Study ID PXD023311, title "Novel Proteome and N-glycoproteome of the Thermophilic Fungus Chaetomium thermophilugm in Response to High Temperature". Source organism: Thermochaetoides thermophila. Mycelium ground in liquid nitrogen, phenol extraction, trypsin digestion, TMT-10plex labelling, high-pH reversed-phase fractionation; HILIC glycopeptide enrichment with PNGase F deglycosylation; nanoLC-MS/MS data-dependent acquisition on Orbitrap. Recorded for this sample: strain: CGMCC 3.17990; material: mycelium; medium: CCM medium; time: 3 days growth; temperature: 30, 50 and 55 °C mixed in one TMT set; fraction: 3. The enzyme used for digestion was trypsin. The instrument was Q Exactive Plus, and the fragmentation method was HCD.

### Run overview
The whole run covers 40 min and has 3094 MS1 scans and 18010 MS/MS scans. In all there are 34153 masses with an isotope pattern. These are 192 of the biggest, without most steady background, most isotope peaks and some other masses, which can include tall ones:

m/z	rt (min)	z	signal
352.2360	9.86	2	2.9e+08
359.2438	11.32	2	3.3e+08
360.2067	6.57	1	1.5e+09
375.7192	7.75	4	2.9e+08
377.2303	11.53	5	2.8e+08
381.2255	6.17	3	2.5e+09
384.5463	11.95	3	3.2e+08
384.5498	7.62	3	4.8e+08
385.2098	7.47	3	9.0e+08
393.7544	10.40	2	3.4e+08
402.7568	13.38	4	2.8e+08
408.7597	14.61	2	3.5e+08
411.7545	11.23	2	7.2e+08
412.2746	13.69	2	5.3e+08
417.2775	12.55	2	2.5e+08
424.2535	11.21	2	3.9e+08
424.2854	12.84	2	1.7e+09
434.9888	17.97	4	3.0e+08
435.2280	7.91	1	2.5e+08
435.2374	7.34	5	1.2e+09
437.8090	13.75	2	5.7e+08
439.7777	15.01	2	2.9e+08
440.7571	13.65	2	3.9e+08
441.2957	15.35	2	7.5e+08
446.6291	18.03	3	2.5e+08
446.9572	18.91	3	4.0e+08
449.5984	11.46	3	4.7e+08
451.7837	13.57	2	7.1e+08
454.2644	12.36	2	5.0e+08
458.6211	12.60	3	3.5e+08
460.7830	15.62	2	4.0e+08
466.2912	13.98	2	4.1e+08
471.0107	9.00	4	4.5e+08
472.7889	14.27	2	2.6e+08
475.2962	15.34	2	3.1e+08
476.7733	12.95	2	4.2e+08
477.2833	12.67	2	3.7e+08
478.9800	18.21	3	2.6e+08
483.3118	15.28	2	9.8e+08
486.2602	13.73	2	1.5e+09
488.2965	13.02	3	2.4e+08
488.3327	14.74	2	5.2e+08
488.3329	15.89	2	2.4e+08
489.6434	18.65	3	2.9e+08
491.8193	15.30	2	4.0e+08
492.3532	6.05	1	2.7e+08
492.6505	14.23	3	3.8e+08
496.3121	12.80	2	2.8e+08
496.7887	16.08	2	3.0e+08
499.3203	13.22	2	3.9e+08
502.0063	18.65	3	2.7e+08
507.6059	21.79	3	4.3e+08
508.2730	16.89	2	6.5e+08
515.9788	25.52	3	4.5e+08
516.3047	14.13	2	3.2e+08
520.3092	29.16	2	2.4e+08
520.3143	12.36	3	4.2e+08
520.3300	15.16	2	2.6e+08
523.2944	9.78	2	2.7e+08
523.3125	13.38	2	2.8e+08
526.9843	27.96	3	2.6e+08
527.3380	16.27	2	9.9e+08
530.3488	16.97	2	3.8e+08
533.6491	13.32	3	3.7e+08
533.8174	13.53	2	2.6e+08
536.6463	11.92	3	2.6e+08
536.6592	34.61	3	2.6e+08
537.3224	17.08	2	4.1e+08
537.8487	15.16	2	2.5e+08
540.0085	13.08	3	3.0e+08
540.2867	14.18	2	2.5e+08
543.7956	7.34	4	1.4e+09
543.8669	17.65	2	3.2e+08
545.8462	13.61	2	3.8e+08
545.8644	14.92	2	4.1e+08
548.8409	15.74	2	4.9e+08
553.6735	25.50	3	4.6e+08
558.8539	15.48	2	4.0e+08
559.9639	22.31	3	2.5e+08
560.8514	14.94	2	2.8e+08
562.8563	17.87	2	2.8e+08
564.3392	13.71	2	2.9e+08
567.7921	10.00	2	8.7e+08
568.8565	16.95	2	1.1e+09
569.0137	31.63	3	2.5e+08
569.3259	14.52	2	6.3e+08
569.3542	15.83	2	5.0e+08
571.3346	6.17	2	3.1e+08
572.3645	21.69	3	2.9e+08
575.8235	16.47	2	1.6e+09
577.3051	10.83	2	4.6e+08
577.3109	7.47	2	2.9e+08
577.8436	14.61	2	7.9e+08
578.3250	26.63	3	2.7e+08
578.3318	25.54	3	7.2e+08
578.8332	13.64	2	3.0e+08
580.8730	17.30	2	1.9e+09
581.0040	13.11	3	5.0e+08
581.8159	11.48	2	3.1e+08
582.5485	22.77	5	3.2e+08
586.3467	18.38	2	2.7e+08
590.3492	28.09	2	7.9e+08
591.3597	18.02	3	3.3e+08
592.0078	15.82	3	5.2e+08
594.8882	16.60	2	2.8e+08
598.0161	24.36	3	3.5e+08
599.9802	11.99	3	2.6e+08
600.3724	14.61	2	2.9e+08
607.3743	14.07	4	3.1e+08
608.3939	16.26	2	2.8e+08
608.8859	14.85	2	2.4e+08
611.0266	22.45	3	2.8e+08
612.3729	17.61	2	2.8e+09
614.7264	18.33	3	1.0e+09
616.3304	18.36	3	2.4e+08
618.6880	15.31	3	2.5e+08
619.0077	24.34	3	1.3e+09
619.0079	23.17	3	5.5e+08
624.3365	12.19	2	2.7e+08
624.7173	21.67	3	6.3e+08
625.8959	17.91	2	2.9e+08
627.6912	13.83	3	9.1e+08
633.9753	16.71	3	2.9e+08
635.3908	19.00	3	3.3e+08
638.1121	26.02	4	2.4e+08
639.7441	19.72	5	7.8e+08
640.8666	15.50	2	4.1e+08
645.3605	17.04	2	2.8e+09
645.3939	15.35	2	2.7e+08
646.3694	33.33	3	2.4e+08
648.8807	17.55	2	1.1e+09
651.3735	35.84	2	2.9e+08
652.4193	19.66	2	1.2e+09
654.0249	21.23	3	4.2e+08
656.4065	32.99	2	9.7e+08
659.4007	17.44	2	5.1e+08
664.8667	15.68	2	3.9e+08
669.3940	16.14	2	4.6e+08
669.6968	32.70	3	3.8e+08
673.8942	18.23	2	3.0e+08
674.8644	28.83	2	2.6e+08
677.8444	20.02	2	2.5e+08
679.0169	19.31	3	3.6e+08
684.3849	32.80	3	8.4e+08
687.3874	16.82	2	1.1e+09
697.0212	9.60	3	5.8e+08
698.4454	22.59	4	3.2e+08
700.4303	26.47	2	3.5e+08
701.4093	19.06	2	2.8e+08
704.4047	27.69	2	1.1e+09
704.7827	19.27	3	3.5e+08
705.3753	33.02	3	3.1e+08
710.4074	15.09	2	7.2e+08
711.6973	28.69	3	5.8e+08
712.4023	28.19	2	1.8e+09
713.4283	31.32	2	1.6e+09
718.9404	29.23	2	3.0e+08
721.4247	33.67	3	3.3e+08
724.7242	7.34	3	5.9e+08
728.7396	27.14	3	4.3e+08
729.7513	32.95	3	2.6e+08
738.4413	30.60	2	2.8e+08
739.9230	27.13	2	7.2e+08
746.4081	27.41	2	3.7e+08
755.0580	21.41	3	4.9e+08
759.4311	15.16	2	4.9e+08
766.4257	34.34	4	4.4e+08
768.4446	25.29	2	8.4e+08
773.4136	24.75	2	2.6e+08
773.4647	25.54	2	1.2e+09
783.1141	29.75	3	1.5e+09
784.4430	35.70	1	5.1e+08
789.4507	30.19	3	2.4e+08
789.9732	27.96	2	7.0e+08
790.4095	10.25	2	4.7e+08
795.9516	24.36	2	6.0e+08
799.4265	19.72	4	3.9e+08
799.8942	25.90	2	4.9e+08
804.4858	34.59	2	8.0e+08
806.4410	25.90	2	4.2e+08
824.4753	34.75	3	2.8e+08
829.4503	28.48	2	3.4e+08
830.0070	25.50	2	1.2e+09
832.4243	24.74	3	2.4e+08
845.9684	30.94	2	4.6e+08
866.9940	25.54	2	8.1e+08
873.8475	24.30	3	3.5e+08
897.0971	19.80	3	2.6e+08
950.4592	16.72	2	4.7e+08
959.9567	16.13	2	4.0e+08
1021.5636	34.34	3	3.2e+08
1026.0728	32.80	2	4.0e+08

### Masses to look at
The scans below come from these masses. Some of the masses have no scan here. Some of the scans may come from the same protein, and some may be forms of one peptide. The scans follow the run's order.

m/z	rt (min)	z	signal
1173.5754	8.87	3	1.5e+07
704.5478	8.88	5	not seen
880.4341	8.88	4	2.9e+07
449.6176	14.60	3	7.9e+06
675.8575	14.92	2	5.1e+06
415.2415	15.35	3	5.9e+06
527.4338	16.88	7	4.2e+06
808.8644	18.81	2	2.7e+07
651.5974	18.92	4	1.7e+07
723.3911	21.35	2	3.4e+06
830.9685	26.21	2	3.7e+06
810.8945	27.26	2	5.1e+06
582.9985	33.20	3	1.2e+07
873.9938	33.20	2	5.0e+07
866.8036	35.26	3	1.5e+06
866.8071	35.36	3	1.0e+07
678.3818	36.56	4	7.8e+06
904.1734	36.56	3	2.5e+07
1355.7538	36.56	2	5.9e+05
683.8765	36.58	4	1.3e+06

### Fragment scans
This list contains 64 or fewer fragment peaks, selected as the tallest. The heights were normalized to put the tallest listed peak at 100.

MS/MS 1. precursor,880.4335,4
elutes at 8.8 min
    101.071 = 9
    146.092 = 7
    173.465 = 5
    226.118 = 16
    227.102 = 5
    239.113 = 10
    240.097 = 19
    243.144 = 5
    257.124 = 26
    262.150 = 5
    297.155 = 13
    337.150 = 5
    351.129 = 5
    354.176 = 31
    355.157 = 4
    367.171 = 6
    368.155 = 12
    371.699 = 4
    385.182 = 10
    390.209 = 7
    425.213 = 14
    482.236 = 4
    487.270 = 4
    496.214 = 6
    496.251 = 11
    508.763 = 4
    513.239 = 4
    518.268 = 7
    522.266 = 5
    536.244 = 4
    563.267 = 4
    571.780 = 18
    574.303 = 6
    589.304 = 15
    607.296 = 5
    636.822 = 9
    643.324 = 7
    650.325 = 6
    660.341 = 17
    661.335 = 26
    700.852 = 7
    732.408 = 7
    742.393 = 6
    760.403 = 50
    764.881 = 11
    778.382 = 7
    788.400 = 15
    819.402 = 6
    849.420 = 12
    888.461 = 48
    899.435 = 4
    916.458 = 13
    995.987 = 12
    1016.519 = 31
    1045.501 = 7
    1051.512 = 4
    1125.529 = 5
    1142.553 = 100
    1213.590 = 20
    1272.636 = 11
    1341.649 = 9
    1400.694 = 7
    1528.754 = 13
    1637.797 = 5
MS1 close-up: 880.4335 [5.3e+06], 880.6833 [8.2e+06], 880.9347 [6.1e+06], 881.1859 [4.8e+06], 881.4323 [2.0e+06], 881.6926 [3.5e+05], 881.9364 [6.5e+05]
Sequence: [TMT6plex]-EQSSVQQQQQQPQQPAQQAPEQQAAQQSR 0.99
From: Mitochondrial respiratory chain complexes assembly protein rca1-like protein (CTHT_0029080, G0S820, Chaetomium thermophilum)
Fragment matches: 262.150 y2+ | 390.209 y3+ | 518.268 y4+ | 589.304 y5+ | 660.341 y6+ | 788.400 y7+ | 916.458 y8+ | 1045.501 y9+ | 1142.553 y10+ | 571.780 y10++ | 1213.590 y11+ | 607.296 y11++ | 1341.649 y12+ | 1637.797 y15+ | 819.402 y15++ | 995.987 y18++ | 487.270 b2+ | 574.303 b3+ | 661.335 b4+ | 760.403 b5+ | 888.461 b6+ | 1016.519 b7+ | 1272.636 b9+ | 1400.694 b10+ | 1528.754 b11+ | 899.435 y8-NH3+ | 1125.529 y10-NH3+ | 563.267 y10-NH3++ | 1051.512 y19-NH3++ | 643.324 b4-H2O+ | 742.393 b5-H2O+ | 732.408 a5+ | 226.118 int. QP | 227.102 int. PE | 257.124 int. QQ | 297.155 int. QPA | 354.176 int. QQP | 385.182 int. QQQ | 425.213 int. QQPA | 482.236 int. QQQP | 496.251 int. PAQQA | 513.239 int. QQQQ | 522.266 int. PQQPA | 650.325 int. PQQPAQ | 101.071 imm(Q)

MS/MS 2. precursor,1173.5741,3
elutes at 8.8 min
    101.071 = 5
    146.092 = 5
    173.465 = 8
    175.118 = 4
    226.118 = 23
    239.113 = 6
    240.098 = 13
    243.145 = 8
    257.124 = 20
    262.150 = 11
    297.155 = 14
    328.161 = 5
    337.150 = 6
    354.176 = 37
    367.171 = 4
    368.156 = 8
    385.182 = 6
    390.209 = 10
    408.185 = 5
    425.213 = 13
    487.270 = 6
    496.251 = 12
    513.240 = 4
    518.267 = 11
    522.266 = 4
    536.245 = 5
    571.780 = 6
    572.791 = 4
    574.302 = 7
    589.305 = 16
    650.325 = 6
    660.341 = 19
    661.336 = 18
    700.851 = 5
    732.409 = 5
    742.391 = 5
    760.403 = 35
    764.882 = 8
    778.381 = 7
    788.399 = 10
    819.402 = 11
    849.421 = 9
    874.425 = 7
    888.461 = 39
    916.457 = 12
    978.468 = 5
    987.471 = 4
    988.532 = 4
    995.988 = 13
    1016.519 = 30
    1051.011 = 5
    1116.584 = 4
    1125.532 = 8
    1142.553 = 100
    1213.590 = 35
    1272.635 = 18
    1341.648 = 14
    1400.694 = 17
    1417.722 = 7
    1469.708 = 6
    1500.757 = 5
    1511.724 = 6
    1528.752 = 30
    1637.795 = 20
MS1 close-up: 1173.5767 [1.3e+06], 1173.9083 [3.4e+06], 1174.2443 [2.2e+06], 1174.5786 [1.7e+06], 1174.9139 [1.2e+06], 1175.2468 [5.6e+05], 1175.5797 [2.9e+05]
The same neutral mass as scan 1, at another charge and at about the same time. The peaks in common include that scan's y8+, y10+, y10++, y11+, y12+, y15+, y15++ and y18++.
Sequence: [TMT6plex]-EQSSVQQQQQQPQQPAQQAPEQQAAQQSR 0.99
From: Mitochondrial respiratory chain complexes assembly protein rca1-like protein (CTHT_0029080, G0S820, Chaetomium thermophilum)
Fragment matches: 175.118 y1+ | 262.150 y2+ | 390.209 y3+ | 518.267 y4+ | 589.305 y5+ | 660.341 y6+ | 788.399 y7+ | 916.457 y8+ | 1142.553 y10+ | 571.780 y10++ | 1213.590 y11+ | 1341.648 y12+ | 1469.708 y13+ | 1637.795 y15+ | 819.402 y15++ | 995.988 y18++ | 487.270 b2+ | 574.302 b3+ | 661.336 b4+ | 760.403 b5+ | 888.461 b6+ | 1016.519 b7+ | 1272.635 b9+ | 1400.694 b10+ | 1528.752 b11+ | 1125.532 y10-NH3+ | 874.425 y16-H2O++ | 987.471 y18-NH3++ | 1051.011 y19-H2O++ | 742.391 b5-H2O+ | 1511.724 b11-NH3+ | 732.409 a5+ | 1500.757 a11+ | 226.118 int. QP | 257.124 int. QQ | 297.155 int. QPA | 328.161 int. AQQ | 354.176 int. QQP | 385.182 int. QQQ | 425.213 int. QQPA | 496.251 int. PAQQA | 513.240 int. QQQQ | 522.266 int. PQQPA | 650.325 int. PQQPAQ | 101.071 imm(Q)

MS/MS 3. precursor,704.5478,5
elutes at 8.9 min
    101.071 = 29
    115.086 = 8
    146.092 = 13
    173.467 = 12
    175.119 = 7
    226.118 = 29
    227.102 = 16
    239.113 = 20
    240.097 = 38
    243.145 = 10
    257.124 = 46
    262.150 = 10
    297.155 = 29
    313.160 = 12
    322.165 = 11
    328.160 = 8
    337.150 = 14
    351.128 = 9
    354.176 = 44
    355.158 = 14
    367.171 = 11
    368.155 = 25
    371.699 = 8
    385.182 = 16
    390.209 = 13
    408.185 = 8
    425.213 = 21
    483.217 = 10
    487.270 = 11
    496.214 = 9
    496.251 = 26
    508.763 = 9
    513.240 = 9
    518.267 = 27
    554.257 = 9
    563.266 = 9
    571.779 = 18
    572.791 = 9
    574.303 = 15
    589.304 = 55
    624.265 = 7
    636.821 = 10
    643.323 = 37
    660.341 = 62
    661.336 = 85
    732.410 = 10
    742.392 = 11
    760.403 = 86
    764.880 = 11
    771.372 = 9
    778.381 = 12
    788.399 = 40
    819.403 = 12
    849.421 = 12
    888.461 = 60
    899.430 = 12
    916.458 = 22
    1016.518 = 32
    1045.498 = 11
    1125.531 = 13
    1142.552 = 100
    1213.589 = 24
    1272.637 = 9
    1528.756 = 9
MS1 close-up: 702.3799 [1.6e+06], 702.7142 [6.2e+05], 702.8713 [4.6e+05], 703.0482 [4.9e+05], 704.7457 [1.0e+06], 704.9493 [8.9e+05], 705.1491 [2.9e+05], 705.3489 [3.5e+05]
Same neutral mass as scan 2, in a different charge state and at about the same time. The peaks in common include that scan's y5+, y6+, y7+, y8+, y10+, y10++, y11+ and y15++.
Sequence: [TMT6plex]-EQSSVQQQQQQPQQPAQQAPEQQAAQQSR 0.99
From: Mitochondrial respiratory chain complexes assembly protein rca1-like protein (CTHT_0029080, G0S820, Chaetomium thermophilum)
Fragment matches: 175.119 y1+ | 262.150 y2+ | 390.209 y3+ | 518.267 y4+ | 589.304 y5+ | 660.341 y6+ | 788.399 y7+ | 916.458 y8+ | 1045.498 y9+ | 1142.552 y10+ | 571.779 y10++ | 1213.589 y11+ | 819.403 y15++ | 487.270 b2+ | 574.303 b3+ | 661.336 b4+ | 760.403 b5+ | 888.461 b6+ | 1016.518 b7+ | 1272.637 b9+ | 1528.756 b11+ | 771.372 y7-NH3+ | 899.430 y8-NH3+ | 1125.531 y10-NH3+ | 563.266 y10-NH3++ | 643.323 b4-H2O+ | 742.392 b5-H2O+ | 732.410 a5+ | 226.118 int. QP | 227.102 int. PE | 257.124 int. QQ | 297.155 int. QPA | 328.160 int. AQQ | 337.150 int. PEQ-H2O | 354.176 int. QQP | 355.158 int. PEQ | 385.182 int. QQQ | 425.213 int. QQPA | 483.217 int. PEQQ | 496.251 int. PAQQA | 513.240 int. QQQQ | 554.257 int. PEQQA | 101.071 imm(Q)

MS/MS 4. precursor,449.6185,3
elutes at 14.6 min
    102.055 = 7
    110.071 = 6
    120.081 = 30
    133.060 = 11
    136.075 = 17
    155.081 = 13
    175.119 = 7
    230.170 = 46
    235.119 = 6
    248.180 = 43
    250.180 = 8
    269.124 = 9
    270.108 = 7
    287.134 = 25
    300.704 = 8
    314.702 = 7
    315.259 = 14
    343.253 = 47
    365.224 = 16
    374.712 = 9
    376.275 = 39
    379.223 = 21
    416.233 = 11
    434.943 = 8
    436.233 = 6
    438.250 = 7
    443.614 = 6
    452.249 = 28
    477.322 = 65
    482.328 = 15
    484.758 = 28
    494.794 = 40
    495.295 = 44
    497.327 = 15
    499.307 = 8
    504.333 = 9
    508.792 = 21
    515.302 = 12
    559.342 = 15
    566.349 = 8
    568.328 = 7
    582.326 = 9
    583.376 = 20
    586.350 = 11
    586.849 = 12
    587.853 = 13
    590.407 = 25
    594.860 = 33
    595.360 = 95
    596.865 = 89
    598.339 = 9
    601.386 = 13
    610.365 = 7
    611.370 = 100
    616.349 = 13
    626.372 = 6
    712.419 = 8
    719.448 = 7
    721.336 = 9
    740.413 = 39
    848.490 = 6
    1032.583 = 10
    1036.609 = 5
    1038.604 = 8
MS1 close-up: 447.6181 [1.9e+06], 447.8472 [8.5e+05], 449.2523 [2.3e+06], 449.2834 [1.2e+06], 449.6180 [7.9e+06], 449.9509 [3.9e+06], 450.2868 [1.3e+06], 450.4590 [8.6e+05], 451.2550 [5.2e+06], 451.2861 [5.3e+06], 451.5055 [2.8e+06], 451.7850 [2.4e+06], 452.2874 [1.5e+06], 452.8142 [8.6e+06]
Sequence: [TMT6plex]-LREELTK[TMT6plex] 0.95
From: Chromatin modification-related protein EAF3 (CTHT_0015930, G0S244, Chaetomium thermophilum)
Fragment matches: 376.275 y1+ | 477.322 y2+ | 590.407 y3+ | 719.448 y4+ | 848.490 y5+ | 343.253 b1+ | 250.180 b2++ | 314.702 b3++ | 379.223 b4++ | 416.233 y5-NH3++ | 482.328 b2-NH3+ | 611.370 b3-NH3+ | 740.413 b4-NH3+ | 315.259 a1+ | 443.614 precursor-H2O+++ | 102.055 imm(E) | 230.170 cleaved tag

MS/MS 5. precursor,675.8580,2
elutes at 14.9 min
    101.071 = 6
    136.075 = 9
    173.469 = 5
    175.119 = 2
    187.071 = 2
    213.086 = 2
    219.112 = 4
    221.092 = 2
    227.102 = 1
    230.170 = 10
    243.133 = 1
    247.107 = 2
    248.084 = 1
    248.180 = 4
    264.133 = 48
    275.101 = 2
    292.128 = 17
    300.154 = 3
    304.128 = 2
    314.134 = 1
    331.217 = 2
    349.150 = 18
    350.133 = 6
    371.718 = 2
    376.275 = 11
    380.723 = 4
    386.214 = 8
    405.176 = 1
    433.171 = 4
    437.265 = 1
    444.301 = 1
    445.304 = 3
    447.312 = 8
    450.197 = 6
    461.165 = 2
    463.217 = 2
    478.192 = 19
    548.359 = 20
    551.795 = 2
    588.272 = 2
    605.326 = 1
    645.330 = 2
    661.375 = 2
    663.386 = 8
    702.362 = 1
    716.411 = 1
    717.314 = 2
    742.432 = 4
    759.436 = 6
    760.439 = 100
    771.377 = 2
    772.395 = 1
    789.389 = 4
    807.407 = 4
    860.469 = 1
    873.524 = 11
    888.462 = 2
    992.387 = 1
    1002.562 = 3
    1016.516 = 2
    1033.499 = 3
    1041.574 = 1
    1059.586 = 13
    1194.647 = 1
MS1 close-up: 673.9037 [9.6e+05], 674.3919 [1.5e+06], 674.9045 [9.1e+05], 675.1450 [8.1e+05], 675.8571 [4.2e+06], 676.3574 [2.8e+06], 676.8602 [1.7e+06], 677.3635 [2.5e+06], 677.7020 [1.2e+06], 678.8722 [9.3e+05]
Sequence: unknown

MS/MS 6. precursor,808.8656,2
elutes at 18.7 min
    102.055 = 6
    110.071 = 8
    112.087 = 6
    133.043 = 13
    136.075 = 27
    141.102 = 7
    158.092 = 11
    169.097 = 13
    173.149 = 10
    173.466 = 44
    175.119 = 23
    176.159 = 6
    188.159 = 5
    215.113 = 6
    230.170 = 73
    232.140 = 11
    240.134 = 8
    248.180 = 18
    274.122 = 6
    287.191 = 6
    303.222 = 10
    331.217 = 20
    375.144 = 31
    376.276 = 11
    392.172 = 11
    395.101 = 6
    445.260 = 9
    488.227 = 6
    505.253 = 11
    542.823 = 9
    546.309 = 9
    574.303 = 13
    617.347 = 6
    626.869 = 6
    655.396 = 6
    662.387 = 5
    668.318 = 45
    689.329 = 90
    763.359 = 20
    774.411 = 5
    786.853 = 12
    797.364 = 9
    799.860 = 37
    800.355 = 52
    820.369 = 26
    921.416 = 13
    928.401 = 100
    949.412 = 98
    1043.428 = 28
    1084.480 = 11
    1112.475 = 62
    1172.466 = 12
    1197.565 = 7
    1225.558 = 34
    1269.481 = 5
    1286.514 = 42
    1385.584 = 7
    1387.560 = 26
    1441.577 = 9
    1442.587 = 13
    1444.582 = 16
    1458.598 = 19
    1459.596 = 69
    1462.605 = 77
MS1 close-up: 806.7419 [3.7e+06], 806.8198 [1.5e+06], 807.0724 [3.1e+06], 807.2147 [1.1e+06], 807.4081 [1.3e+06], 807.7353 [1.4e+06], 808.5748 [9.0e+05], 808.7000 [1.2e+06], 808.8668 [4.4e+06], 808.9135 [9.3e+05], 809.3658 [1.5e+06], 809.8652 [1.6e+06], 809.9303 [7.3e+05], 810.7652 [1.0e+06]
Sequence: [TMT6plex]-TNEDMEYLC[Carbamidomethyl]GR 0.99
From: Mitochondrial respiratory chain complexes assembly protein rca1-like protein (CTHT_0029080, G0S820, Chaetomium thermophilum)
Fragment matches: 175.119 y1+ | 232.140 y2+ | 392.172 y3+ | 505.253 y4+ | 668.318 y5+ | 797.364 y6+ | 928.401 y7+ | 1043.428 y8+ | 1172.466 y9+ | 1286.514 y10+ | 331.217 b1+ | 445.260 b2+ | 574.303 b3+ | 689.329 b4+ | 820.369 b5+ | 949.412 b6+ | 1112.475 b7+ | 1225.558 b8+ | 1385.584 b9+ | 158.092 y1-NH3+ | 215.113 y2-NH3+ | 375.144 y3-NH3+ | 488.227 y4-NH3+ | 1269.481 y10-NH3+ | 303.222 a1+ | 546.309 a3+ | 921.416 a6+ | 1084.480 a7+ | 1197.565 a8+ | 799.860 precursor-H2O++ | 800.355 precursor-NH3++ | 274.122 int. LC[Carbamidomethyl] | 102.055 imm(E) | 112.087 imm(R-NH3) | 133.043 imm(C(cam)) | 136.075 imm(Y) | 230.170 cleaved tag

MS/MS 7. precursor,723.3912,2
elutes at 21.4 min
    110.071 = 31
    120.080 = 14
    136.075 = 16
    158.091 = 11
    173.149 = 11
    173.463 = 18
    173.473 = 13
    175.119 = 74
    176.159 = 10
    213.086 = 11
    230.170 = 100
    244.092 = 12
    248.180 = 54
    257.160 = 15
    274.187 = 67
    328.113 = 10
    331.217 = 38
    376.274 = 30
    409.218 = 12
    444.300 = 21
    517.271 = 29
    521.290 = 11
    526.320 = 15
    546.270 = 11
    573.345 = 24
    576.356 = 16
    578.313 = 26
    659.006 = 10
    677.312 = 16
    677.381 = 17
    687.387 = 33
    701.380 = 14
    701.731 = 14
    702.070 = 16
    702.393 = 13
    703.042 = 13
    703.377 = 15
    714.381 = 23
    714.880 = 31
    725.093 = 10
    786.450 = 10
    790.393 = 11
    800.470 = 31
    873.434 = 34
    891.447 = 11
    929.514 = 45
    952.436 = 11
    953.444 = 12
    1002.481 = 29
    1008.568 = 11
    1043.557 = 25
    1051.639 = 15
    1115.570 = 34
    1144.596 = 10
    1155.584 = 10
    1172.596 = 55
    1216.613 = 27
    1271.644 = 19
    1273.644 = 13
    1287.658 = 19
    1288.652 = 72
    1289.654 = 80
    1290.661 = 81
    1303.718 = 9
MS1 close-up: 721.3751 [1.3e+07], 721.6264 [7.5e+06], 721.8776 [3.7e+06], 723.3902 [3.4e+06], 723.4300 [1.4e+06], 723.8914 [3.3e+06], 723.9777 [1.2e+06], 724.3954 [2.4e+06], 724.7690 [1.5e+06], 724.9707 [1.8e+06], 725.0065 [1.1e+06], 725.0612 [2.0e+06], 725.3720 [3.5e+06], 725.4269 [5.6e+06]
Sequence: [TMT6plex]-TIENLENEVR 0.99
From: GIT Spa2 homology (SHD) domain-containing protein (CTHT_0060380, G0SF08, Chaetomium thermophilum)
Fragment matches: 175.119 y1+ | 274.187 y2+ | 517.271 y4+ | 873.434 y7+ | 1002.481 y8+ | 1115.570 y9+ | 331.217 b1+ | 444.300 b2+ | 573.345 b3+ | 687.387 b4+ | 800.470 b5+ | 929.514 b6+ | 1043.557 b7+ | 1172.596 b8+ | 158.091 y1-NH3+ | 257.160 y2-NH3+ | 1144.596 a8+ | 714.381 precursor-H2O++ | 714.880 precursor-NH3++ | 244.092 int. EN | 230.170 cleaved tag

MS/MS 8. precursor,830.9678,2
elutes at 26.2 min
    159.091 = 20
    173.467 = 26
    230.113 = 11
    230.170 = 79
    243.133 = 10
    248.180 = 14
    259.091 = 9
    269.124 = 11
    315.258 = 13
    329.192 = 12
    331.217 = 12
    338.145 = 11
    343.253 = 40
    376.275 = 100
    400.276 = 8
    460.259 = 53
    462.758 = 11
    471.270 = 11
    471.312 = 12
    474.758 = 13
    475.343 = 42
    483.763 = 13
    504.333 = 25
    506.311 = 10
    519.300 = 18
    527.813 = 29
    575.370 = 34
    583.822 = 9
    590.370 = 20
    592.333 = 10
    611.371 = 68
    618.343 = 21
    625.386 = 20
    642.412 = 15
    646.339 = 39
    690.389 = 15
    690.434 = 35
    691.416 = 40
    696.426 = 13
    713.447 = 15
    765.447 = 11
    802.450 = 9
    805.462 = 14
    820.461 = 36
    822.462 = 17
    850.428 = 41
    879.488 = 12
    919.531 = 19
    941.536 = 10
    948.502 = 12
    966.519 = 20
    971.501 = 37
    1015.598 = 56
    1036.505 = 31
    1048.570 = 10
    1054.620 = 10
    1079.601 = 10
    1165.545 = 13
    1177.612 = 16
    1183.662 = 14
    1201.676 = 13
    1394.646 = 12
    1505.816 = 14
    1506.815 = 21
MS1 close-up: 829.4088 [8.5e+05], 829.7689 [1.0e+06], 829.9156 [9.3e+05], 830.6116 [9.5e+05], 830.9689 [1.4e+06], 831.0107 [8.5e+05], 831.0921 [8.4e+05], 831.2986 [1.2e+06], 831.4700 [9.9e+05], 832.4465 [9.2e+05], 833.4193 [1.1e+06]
Sequence: [TMT6plex]-TEWPLDGGSIK[TMT6plex] 0.99
From: Copper acquisition factor BIM1-like domain-containing protein (CTHT_0074010, G0SI03, Chaetomium thermophilum)
Fragment matches: 376.275 y1+ | 690.434 y5+ | 805.462 y6+ | 1015.598 y8+ | 1201.676 y9+ | 331.217 b1+ | 460.259 b2+ | 646.339 b3+ | 971.501 b6+ | 1183.662 y9-H2O+ | 592.333 y9-H2O++ | 618.343 a3+ | 822.462 precursor-NH3++ | 159.091 imm(W) | 230.170 cleaved tag

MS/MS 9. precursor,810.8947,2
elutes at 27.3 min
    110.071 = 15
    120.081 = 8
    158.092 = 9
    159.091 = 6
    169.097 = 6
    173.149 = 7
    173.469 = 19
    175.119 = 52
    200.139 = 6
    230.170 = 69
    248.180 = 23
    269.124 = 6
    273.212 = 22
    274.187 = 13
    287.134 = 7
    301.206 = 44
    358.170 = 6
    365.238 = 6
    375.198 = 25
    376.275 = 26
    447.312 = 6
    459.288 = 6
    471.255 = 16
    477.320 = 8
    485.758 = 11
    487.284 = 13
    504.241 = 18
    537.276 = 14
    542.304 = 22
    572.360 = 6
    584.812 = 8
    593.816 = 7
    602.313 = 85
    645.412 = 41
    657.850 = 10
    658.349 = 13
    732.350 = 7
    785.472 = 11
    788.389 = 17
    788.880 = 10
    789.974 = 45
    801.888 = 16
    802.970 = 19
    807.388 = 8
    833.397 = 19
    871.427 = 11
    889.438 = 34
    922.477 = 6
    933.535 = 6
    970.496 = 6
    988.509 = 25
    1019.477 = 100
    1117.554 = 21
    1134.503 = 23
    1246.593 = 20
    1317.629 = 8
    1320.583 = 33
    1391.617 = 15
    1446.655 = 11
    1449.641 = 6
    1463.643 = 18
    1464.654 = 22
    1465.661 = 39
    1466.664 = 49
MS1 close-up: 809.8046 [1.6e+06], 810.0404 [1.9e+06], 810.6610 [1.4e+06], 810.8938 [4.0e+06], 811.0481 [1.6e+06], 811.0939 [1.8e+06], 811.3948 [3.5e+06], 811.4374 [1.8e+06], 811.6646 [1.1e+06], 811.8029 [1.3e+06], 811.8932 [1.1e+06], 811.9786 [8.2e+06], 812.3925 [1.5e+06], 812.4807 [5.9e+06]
Sequence: [TMT6plex]-AWDWTVEEAER 0.99
From: Pre-mRNA-splicing factor SYF2 (CTHT_0024880, G0S5N3, Chaetomium thermophilum)
Fragment matches: 175.119 y1+ | 375.198 y3+ | 504.241 y4+ | 732.350 y6+ | 833.397 y7+ | 1019.477 y8+ | 1134.503 y9+ | 1320.583 y10+ | 301.206 b1+ | 487.284 b2+ | 602.313 b3+ | 788.389 b4+ | 889.438 b5+ | 988.509 b6+ | 1117.554 b7+ | 1246.593 b8+ | 1317.629 b9+ | 158.092 y1-NH3+ | 287.134 y2-NH3+ | 358.170 y3-NH3+ | 871.427 b5-H2O+ | 970.496 b6-H2O+ | 273.212 a1+ | 459.288 a2+ | 801.888 precursor-H2O++ | 159.091 imm(W) | 230.170 cleaved tag

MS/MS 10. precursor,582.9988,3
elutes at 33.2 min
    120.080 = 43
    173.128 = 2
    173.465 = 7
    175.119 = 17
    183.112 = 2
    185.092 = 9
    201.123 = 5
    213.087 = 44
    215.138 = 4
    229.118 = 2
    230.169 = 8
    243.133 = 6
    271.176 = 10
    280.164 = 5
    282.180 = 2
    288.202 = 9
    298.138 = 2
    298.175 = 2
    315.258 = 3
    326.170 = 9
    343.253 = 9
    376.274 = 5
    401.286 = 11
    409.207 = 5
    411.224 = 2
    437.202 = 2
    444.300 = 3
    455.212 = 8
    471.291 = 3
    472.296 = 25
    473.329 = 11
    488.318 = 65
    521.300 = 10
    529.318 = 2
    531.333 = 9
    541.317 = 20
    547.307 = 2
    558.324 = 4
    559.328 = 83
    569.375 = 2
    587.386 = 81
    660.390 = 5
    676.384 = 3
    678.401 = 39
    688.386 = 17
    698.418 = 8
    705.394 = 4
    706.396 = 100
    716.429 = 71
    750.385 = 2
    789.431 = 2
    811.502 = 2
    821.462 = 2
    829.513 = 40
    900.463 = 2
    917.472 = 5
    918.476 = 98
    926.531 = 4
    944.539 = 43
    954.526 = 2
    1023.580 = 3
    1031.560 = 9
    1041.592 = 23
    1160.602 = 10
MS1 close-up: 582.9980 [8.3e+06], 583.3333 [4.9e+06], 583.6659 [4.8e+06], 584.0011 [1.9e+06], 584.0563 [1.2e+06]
Sequence: [TMT6plex]-LESFPDLEVSIIR 0.99
From: PWWP domain-containing protein (CTHT_0009460, G0S0B8, Chaetomium thermophilum)
Fragment matches: 175.119 y1+ | 288.202 y2+ | 401.286 y3+ | 488.318 y4+ | 587.386 y5+ | 716.429 y6+ | 829.513 y7+ | 944.539 y8+ | 1041.592 y9+ | 521.300 y9++ | 343.253 b1+ | 472.296 b2+ | 559.328 b3+ | 706.396 b4+ | 918.476 b6+ | 1031.560 b7+ | 1160.602 b8+ | 271.176 y2-NH3+ | 471.291 y4-NH3+ | 569.375 y5-H2O+ | 698.418 y6-H2O+ | 811.502 y7-H2O+ | 926.531 y8-H2O+ | 1023.580 y9-H2O+ | 541.317 b3-H2O+ | 688.386 b4-H2O+ | 900.463 b6-H2O+ | 315.258 a1+ | 444.300 a2+ | 531.333 a3+ | 678.401 a4+ | 173.128 int. SI-CO | 183.112 int. SI-H2O | 185.092 int. PD-CO | 201.123 int. SI | 213.087 int. PD | 215.138 int. LE-CO | 229.118 int. DL | 243.133 int. LE | 326.170 int. PDL | 455.212 int. PDLE | 120.080 imm(F) | 230.169 cleaved tag

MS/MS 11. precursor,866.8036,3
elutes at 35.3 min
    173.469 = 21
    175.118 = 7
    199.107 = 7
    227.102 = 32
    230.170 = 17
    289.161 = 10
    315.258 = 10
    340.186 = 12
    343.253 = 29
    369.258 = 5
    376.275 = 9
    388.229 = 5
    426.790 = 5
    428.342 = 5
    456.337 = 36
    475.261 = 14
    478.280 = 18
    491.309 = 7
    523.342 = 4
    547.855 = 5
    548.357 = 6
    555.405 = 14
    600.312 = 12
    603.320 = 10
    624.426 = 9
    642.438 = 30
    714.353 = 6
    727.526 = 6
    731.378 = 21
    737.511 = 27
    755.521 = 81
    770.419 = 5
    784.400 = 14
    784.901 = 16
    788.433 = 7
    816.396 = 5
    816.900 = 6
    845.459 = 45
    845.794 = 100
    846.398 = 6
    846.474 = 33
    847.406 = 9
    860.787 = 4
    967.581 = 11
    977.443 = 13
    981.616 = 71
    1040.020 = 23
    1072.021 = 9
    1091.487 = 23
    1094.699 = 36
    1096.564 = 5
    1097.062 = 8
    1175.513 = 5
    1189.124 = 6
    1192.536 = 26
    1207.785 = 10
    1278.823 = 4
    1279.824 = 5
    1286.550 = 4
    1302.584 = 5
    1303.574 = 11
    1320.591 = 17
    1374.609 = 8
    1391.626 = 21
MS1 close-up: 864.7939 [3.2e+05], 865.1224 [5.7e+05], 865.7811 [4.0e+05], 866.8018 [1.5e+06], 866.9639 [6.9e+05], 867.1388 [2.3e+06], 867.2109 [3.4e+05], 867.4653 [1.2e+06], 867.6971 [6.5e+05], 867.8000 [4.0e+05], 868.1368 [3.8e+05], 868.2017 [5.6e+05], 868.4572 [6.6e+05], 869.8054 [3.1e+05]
Sequence: [TMT6plex]-LLVSLPELIAQTNMDQQSVNR 0.99
From: Chromatin modification-related protein EAF3 (CTHT_0015930, G0S244, Chaetomium thermophilum)
Fragment matches: 175.118 y1+ | 289.161 y2+ | 388.229 y3+ | 475.261 y4+ | 603.320 y5+ | 731.378 y6+ | 846.398 y7+ | 977.443 y8+ | 1091.487 y9+ | 1192.536 y10+ | 1320.591 y11+ | 1391.626 y12+ | 343.253 b1+ | 456.337 b2+ | 555.405 b3+ | 642.438 b4+ | 755.521 b5+ | 981.616 b7+ | 1094.699 b8+ | 1207.785 b9+ | 1278.823 b10+ | 714.353 y6-NH3+ | 1175.513 y10-NH3+ | 1302.584 y11-H2O+ | 1303.574 y11-NH3+ | 1374.609 y12-NH3+ | 624.426 b4-H2O+ | 737.511 b5-H2O+ | 315.258 a1+ | 428.342 a2+ | 727.526 a5+ | 199.107 int. PE-CO | 227.102 int. PE | 340.186 int. LPE | 230.170 cleaved tag | 1279.824 b10+ 13C

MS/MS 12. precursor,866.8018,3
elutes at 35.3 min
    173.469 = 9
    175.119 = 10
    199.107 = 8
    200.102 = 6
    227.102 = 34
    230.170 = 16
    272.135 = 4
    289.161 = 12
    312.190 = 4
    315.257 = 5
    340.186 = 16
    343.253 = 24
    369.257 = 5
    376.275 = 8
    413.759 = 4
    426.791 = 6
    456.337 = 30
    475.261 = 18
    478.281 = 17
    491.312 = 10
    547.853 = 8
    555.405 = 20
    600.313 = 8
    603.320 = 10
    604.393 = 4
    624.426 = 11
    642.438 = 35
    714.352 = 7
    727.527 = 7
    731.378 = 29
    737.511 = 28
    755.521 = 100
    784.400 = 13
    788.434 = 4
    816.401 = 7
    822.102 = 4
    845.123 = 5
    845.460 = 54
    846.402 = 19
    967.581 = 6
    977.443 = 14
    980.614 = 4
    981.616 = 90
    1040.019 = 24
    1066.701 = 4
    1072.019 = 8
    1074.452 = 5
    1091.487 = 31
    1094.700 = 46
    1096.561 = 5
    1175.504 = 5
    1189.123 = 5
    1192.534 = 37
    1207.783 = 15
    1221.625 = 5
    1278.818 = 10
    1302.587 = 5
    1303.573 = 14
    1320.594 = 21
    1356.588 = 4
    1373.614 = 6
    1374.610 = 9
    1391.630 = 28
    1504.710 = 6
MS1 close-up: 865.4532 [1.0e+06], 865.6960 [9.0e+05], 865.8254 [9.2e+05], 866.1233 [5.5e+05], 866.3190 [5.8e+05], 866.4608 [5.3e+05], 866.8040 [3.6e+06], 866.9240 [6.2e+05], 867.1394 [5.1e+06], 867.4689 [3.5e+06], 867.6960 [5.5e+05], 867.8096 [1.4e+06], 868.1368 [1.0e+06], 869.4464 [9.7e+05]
Same precursor as scan 11 and at about the same time. Shared peaks include that scan's y5+, y6+, y7+, y8+, y9+, y10+, y11+ and y12+.
Sequence: [TMT6plex]-LLVSLPELIAQTNMDQQSVNR 0.90
From: Chromatin modification-related protein EAF3 (CTHT_0015930, G0S244, Chaetomium thermophilum)
Fragment matches: 175.119 y1+ | 289.161 y2+ | 475.261 y4+ | 603.320 y5+ | 731.378 y6+ | 846.402 y7+ | 977.443 y8+ | 1091.487 y9+ | 1192.534 y10+ | 1320.594 y11+ | 1391.630 y12+ | 1504.710 y13+ | 343.253 b1+ | 456.337 b2+ | 555.405 b3+ | 642.438 b4+ | 755.521 b5+ | 981.616 b7+ | 1094.700 b8+ | 1207.783 b9+ | 1278.818 b10+ | 272.135 y2-NH3+ | 714.352 y6-NH3+ | 1074.452 y9-NH3+ | 1175.504 y10-NH3+ | 1302.587 y11-H2O+ | 1303.573 y11-NH3+ | 1373.614 y12-H2O+ | 1374.610 y12-NH3+ | 624.426 b4-H2O+ | 737.511 b5-H2O+ | 315.257 a1+ | 727.527 a5+ | 1066.701 a8+ | 199.107 int. PE-CO | 200.102 int. AQ | 227.102 int. PE | 340.186 int. LPE | 230.170 cleaved tag

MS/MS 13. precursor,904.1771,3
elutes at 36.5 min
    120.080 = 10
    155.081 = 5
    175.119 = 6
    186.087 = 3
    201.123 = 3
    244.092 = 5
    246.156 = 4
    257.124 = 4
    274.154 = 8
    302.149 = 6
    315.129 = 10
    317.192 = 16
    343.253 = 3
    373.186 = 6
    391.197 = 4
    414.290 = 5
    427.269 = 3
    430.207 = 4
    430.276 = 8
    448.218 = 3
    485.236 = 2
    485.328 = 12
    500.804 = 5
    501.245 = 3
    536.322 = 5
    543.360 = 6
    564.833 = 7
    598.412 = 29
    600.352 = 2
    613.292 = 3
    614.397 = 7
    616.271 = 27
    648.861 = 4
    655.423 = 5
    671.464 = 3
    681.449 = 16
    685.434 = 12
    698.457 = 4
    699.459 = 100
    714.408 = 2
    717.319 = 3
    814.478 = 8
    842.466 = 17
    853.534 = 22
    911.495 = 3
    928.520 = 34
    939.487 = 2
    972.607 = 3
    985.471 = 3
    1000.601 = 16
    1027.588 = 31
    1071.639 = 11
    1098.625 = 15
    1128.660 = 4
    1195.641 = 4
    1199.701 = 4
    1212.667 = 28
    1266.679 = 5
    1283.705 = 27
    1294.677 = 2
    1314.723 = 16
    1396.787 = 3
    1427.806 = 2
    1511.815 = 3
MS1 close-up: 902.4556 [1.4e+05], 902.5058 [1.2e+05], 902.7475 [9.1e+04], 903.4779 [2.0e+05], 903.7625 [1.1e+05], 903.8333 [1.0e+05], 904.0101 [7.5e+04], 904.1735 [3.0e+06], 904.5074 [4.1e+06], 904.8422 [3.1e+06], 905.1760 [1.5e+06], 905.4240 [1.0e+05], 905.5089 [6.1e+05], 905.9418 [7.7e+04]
Sequence: [TMT6plex]-LAALTPGFAGADIANAVNEAALIAAR 0.99
From: Mitochondrial respiratory chain complexes assembly protein rca1-like protein (CTHT_0029080, G0S820, Chaetomium thermophilum)
Fragment matches: 175.119 y1+ | 246.156 y2+ | 317.192 y3+ | 430.276 y4+ | 543.360 y5+ | 614.397 y6+ | 685.434 y7+ | 814.478 y8+ | 928.520 y9+ | 1027.588 y10+ | 1098.625 y11+ | 1212.667 y12+ | 1283.705 y13+ | 1396.787 y14+ | 1511.815 y15+ | 343.253 b1+ | 414.290 b2+ | 485.328 b3+ | 598.412 b4+ | 699.459 b5+ | 853.534 b7+ | 1000.601 b8+ | 1071.639 b9+ | 1128.660 b10+ | 1199.701 b11+ | 1314.723 b12+ | 1427.806 b13+ | 911.495 y9-NH3+ | 1195.641 y12-NH3+ | 1266.679 y13-NH3+ | 681.449 b5-H2O+ | 671.464 a5+ | 972.607 a8+ | 155.081 int. PG | 186.087 int. AN | 244.092 int. NE | 257.124 int. ANA | 302.149 int. PGF | 315.129 int. NEA | 373.186 int. PGFA | 430.207 int. PGFAG | 501.245 int. PGFAGA | 120.080 imm(F)

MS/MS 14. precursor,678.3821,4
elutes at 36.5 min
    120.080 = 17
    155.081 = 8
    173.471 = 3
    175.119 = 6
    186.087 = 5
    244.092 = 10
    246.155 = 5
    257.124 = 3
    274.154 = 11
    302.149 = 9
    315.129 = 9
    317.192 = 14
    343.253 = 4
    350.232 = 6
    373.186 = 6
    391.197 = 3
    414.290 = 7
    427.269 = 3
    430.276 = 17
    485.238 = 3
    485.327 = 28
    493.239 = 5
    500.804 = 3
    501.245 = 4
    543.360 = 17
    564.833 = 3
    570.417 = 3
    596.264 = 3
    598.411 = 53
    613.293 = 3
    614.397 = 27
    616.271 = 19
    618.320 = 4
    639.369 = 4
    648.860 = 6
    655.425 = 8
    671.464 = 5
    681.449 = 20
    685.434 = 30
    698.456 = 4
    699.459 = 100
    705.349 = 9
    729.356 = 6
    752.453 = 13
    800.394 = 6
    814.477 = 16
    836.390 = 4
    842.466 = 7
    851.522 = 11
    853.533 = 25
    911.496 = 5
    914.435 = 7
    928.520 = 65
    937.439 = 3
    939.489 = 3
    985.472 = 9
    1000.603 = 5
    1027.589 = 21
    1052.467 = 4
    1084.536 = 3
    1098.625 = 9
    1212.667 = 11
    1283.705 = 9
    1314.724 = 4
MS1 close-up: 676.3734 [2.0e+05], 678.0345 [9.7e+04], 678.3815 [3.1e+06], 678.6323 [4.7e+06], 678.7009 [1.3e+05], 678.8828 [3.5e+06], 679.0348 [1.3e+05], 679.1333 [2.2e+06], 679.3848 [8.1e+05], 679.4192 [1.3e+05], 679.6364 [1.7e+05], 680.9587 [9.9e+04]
The same neutral mass as scan 13, at another charge and at about the same time. Shared peaks include that scan's y6+, y7+, y8+, y9+, y10+, y11+, y12+ and y13+.
Sequence: [TMT6plex]-LAALTPGFAGADIANAVNEAALIAAR 0.99
From: Mitochondrial respiratory chain complexes assembly protein rca1-like protein (CTHT_0029080, G0S820, Chaetomium thermophilum)
Fragment matches: 175.119 y1+ | 246.155 y2+ | 317.192 y3+ | 430.276 y4+ | 543.360 y5+ | 614.397 y6+ | 685.434 y7+ | 814.477 y8+ | 928.520 y9+ | 1027.589 y10+ | 1098.625 y11+ | 1212.667 y12+ | 1283.705 y13+ | 343.253 b1+ | 414.290 b2+ | 485.327 b3+ | 598.411 b4+ | 699.459 b5+ | 853.533 b7+ | 1000.603 b8+ | 1314.724 b12+ | 911.496 y9-NH3+ | 681.449 b5-H2O+ | 570.417 a4+ | 671.464 a5+ | 155.081 int. PG | 186.087 int. AN | 244.092 int. NE | 257.124 int. ANA | 302.149 int. PGF | 315.129 int. NEA | 373.186 int. PGFA | 501.245 int. PGFAGA | 120.080 imm(F)

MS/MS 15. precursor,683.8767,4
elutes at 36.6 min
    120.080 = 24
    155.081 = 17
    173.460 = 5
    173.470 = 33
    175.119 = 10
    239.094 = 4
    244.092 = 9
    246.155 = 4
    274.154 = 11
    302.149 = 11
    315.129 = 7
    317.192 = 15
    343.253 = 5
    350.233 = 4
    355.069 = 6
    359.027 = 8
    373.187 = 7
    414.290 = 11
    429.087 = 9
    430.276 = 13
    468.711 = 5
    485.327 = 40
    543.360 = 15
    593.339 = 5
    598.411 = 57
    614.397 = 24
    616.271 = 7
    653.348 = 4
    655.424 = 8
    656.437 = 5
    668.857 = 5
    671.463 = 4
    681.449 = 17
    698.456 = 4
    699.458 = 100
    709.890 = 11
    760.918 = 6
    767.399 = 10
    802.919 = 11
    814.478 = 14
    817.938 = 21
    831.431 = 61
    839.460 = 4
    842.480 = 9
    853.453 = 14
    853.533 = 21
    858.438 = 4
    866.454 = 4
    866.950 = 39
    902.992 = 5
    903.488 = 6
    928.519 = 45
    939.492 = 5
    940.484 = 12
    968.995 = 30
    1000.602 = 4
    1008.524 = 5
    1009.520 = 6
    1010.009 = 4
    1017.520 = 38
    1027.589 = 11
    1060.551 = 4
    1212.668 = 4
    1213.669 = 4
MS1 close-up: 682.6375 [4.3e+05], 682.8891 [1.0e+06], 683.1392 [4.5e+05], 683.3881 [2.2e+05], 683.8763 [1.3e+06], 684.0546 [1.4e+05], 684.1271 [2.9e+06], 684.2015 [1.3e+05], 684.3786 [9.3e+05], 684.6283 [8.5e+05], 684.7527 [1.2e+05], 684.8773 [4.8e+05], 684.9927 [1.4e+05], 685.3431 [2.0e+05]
Sequence: unassigned

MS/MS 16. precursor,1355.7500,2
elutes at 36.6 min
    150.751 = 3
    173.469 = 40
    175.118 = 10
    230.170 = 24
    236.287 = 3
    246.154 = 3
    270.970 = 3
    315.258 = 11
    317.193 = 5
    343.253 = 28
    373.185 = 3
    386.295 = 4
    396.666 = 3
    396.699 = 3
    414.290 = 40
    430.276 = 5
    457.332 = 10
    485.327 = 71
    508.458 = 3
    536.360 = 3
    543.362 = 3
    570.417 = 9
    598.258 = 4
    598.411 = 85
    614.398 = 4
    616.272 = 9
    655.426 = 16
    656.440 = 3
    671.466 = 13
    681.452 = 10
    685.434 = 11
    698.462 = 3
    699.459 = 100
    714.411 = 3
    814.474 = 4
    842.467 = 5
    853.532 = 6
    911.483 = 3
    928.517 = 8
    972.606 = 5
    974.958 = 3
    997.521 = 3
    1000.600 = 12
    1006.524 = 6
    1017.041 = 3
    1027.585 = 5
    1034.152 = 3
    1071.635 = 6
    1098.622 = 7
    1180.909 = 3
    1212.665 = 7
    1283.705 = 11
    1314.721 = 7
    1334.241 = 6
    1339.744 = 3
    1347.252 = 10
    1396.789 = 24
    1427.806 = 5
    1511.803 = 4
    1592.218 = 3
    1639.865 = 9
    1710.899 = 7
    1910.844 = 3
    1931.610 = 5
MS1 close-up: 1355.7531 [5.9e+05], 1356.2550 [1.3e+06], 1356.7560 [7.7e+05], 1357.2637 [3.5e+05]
The same neutral mass as scan 14, at another charge and at about the same time. Recurring here: that scan's y6+, y7+, y8+, y9+, y10+, y11+, y12+ and y13+.
Sequence: [TMT6plex]-LAALTPGFAGADIANAVNEAALIAAR 0.99
From: Mitochondrial respiratory chain complexes assembly protein rca1-like protein (CTHT_0029080, G0S820, Chaetomium thermophilum)
Fragment matches: 175.118 y1+ | 246.154 y2+ | 317.193 y3+ | 430.276 y4+ | 543.362 y5+ | 614.398 y6+ | 685.434 y7+ | 814.474 y8+ | 928.517 y9+ | 1027.585 y10+ | 1098.622 y11+ | 1212.665 y12+ | 1283.705 y13+ | 1396.789 y14+ | 1511.803 y15+ | 1639.865 y17+ | 1710.899 y18+ | 1006.524 y21++ | 343.253 b1+ | 414.290 b2+ | 485.327 b3+ | 598.411 b4+ | 699.459 b5+ | 853.532 b7+ | 1000.600 b8+ | 1071.635 b9+ | 1314.721 b12+ | 1427.806 b13+ | 911.483 y9-NH3+ | 997.521 y21-H2O++ | 681.452 b5-H2O+ | 315.258 a1+ | 386.295 a2+ | 457.332 a3+ | 570.417 a4+ | 671.466 a5+ | 972.606 a8+ | 1347.252 precursor-NH3++ | 373.185 int. PGFA | 230.170 cleaved tag

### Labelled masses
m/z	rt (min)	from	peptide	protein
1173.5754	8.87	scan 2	[TMT6plex]-EQSSVQQQQQQPQQPAQQAPEQQAAQQSR	Mitochondrial respiratory chain complexes assembly protein rca1-like protein (G0S820)
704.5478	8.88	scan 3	[TMT6plex]-EQSSVQQQQQQPQQPAQQAPEQQAAQQSR	Mitochondrial respiratory chain complexes assembly protein rca1-like protein (G0S820)
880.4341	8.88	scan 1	[TMT6plex]-EQSSVQQQQQQPQQPAQQAPEQQAAQQSR	Mitochondrial respiratory chain complexes assembly protein rca1-like protein (G0S820)
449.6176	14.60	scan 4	[TMT6plex]-LREELTK[TMT6plex]	Chromatin modification-related protein EAF3 (G0S244)
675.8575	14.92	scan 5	unassigned	-
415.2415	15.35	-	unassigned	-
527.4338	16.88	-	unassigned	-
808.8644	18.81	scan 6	[TMT6plex]-TNEDMEYLC[Carbamidomethyl]GR	Mitochondrial respiratory chain complexes assembly protein rca1-like protein (G0S820)
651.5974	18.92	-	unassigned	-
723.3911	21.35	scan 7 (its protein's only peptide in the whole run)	[TMT6plex]-TIENLENEVR	GIT Spa2 homology (SHD) domain-containing protein (G0SF08) (rests on one peptide)
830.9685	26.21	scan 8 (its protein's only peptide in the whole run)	[TMT6plex]-TEWPLDGGSIK[TMT6plex]	Copper acquisition factor BIM1-like domain-containing protein (G0SI03) (rests on one peptide)
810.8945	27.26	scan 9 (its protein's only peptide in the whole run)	[TMT6plex]-AWDWTVEEAER	Pre-mRNA-splicing factor SYF2 (G0S5N3) (rests on one peptide)
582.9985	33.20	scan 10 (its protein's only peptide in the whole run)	[TMT6plex]-LESFPDLEVSIIR	PWWP domain-containing protein (G0S0B8) (rests on one peptide)
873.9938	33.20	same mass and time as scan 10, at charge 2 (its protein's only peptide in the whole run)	[TMT6plex]-LESFPDLEVSIIR	PWWP domain-containing protein (G0S0B8) (rests on one peptide)
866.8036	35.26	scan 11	[TMT6plex]-LLVSLPELIAQTNMDQQSVNR	Chromatin modification-related protein EAF3 (G0S244)
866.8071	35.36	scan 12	[TMT6plex]-LLVSLPELIAQTNMDQQSVNR	Chromatin modification-related protein EAF3 (G0S244)
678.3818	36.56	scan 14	[TMT6plex]-LAALTPGFAGADIANAVNEAALIAAR	Mitochondrial respiratory chain complexes assembly protein rca1-like protein (G0S820)
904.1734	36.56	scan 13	[TMT6plex]-LAALTPGFAGADIANAVNEAALIAAR	Mitochondrial respiratory chain complexes assembly protein rca1-like protein (G0S820)
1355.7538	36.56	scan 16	[TMT6plex]-LAALTPGFAGADIANAVNEAALIAAR	Mitochondrial respiratory chain complexes assembly protein rca1-like protein (G0S820)
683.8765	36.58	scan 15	unassigned	-

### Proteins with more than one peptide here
- Scans 1, 2, 3, 6, 13, 14 and 16: 3 peptides of Mitochondrial respiratory chain complexes assembly protein rca1-like protein (CTHT_0029080, G0S820, Chaetomium thermophilum). These scans cover residues 202-230 and 648-684 of its 953 residues.
- Scans 4, 11 and 12: 2 peptides of Chromatin modification-related protein EAF3 (CTHT_0015930, G0S244, Chaetomium thermophilum). These scans cover residues 521-548 of its 579 residues.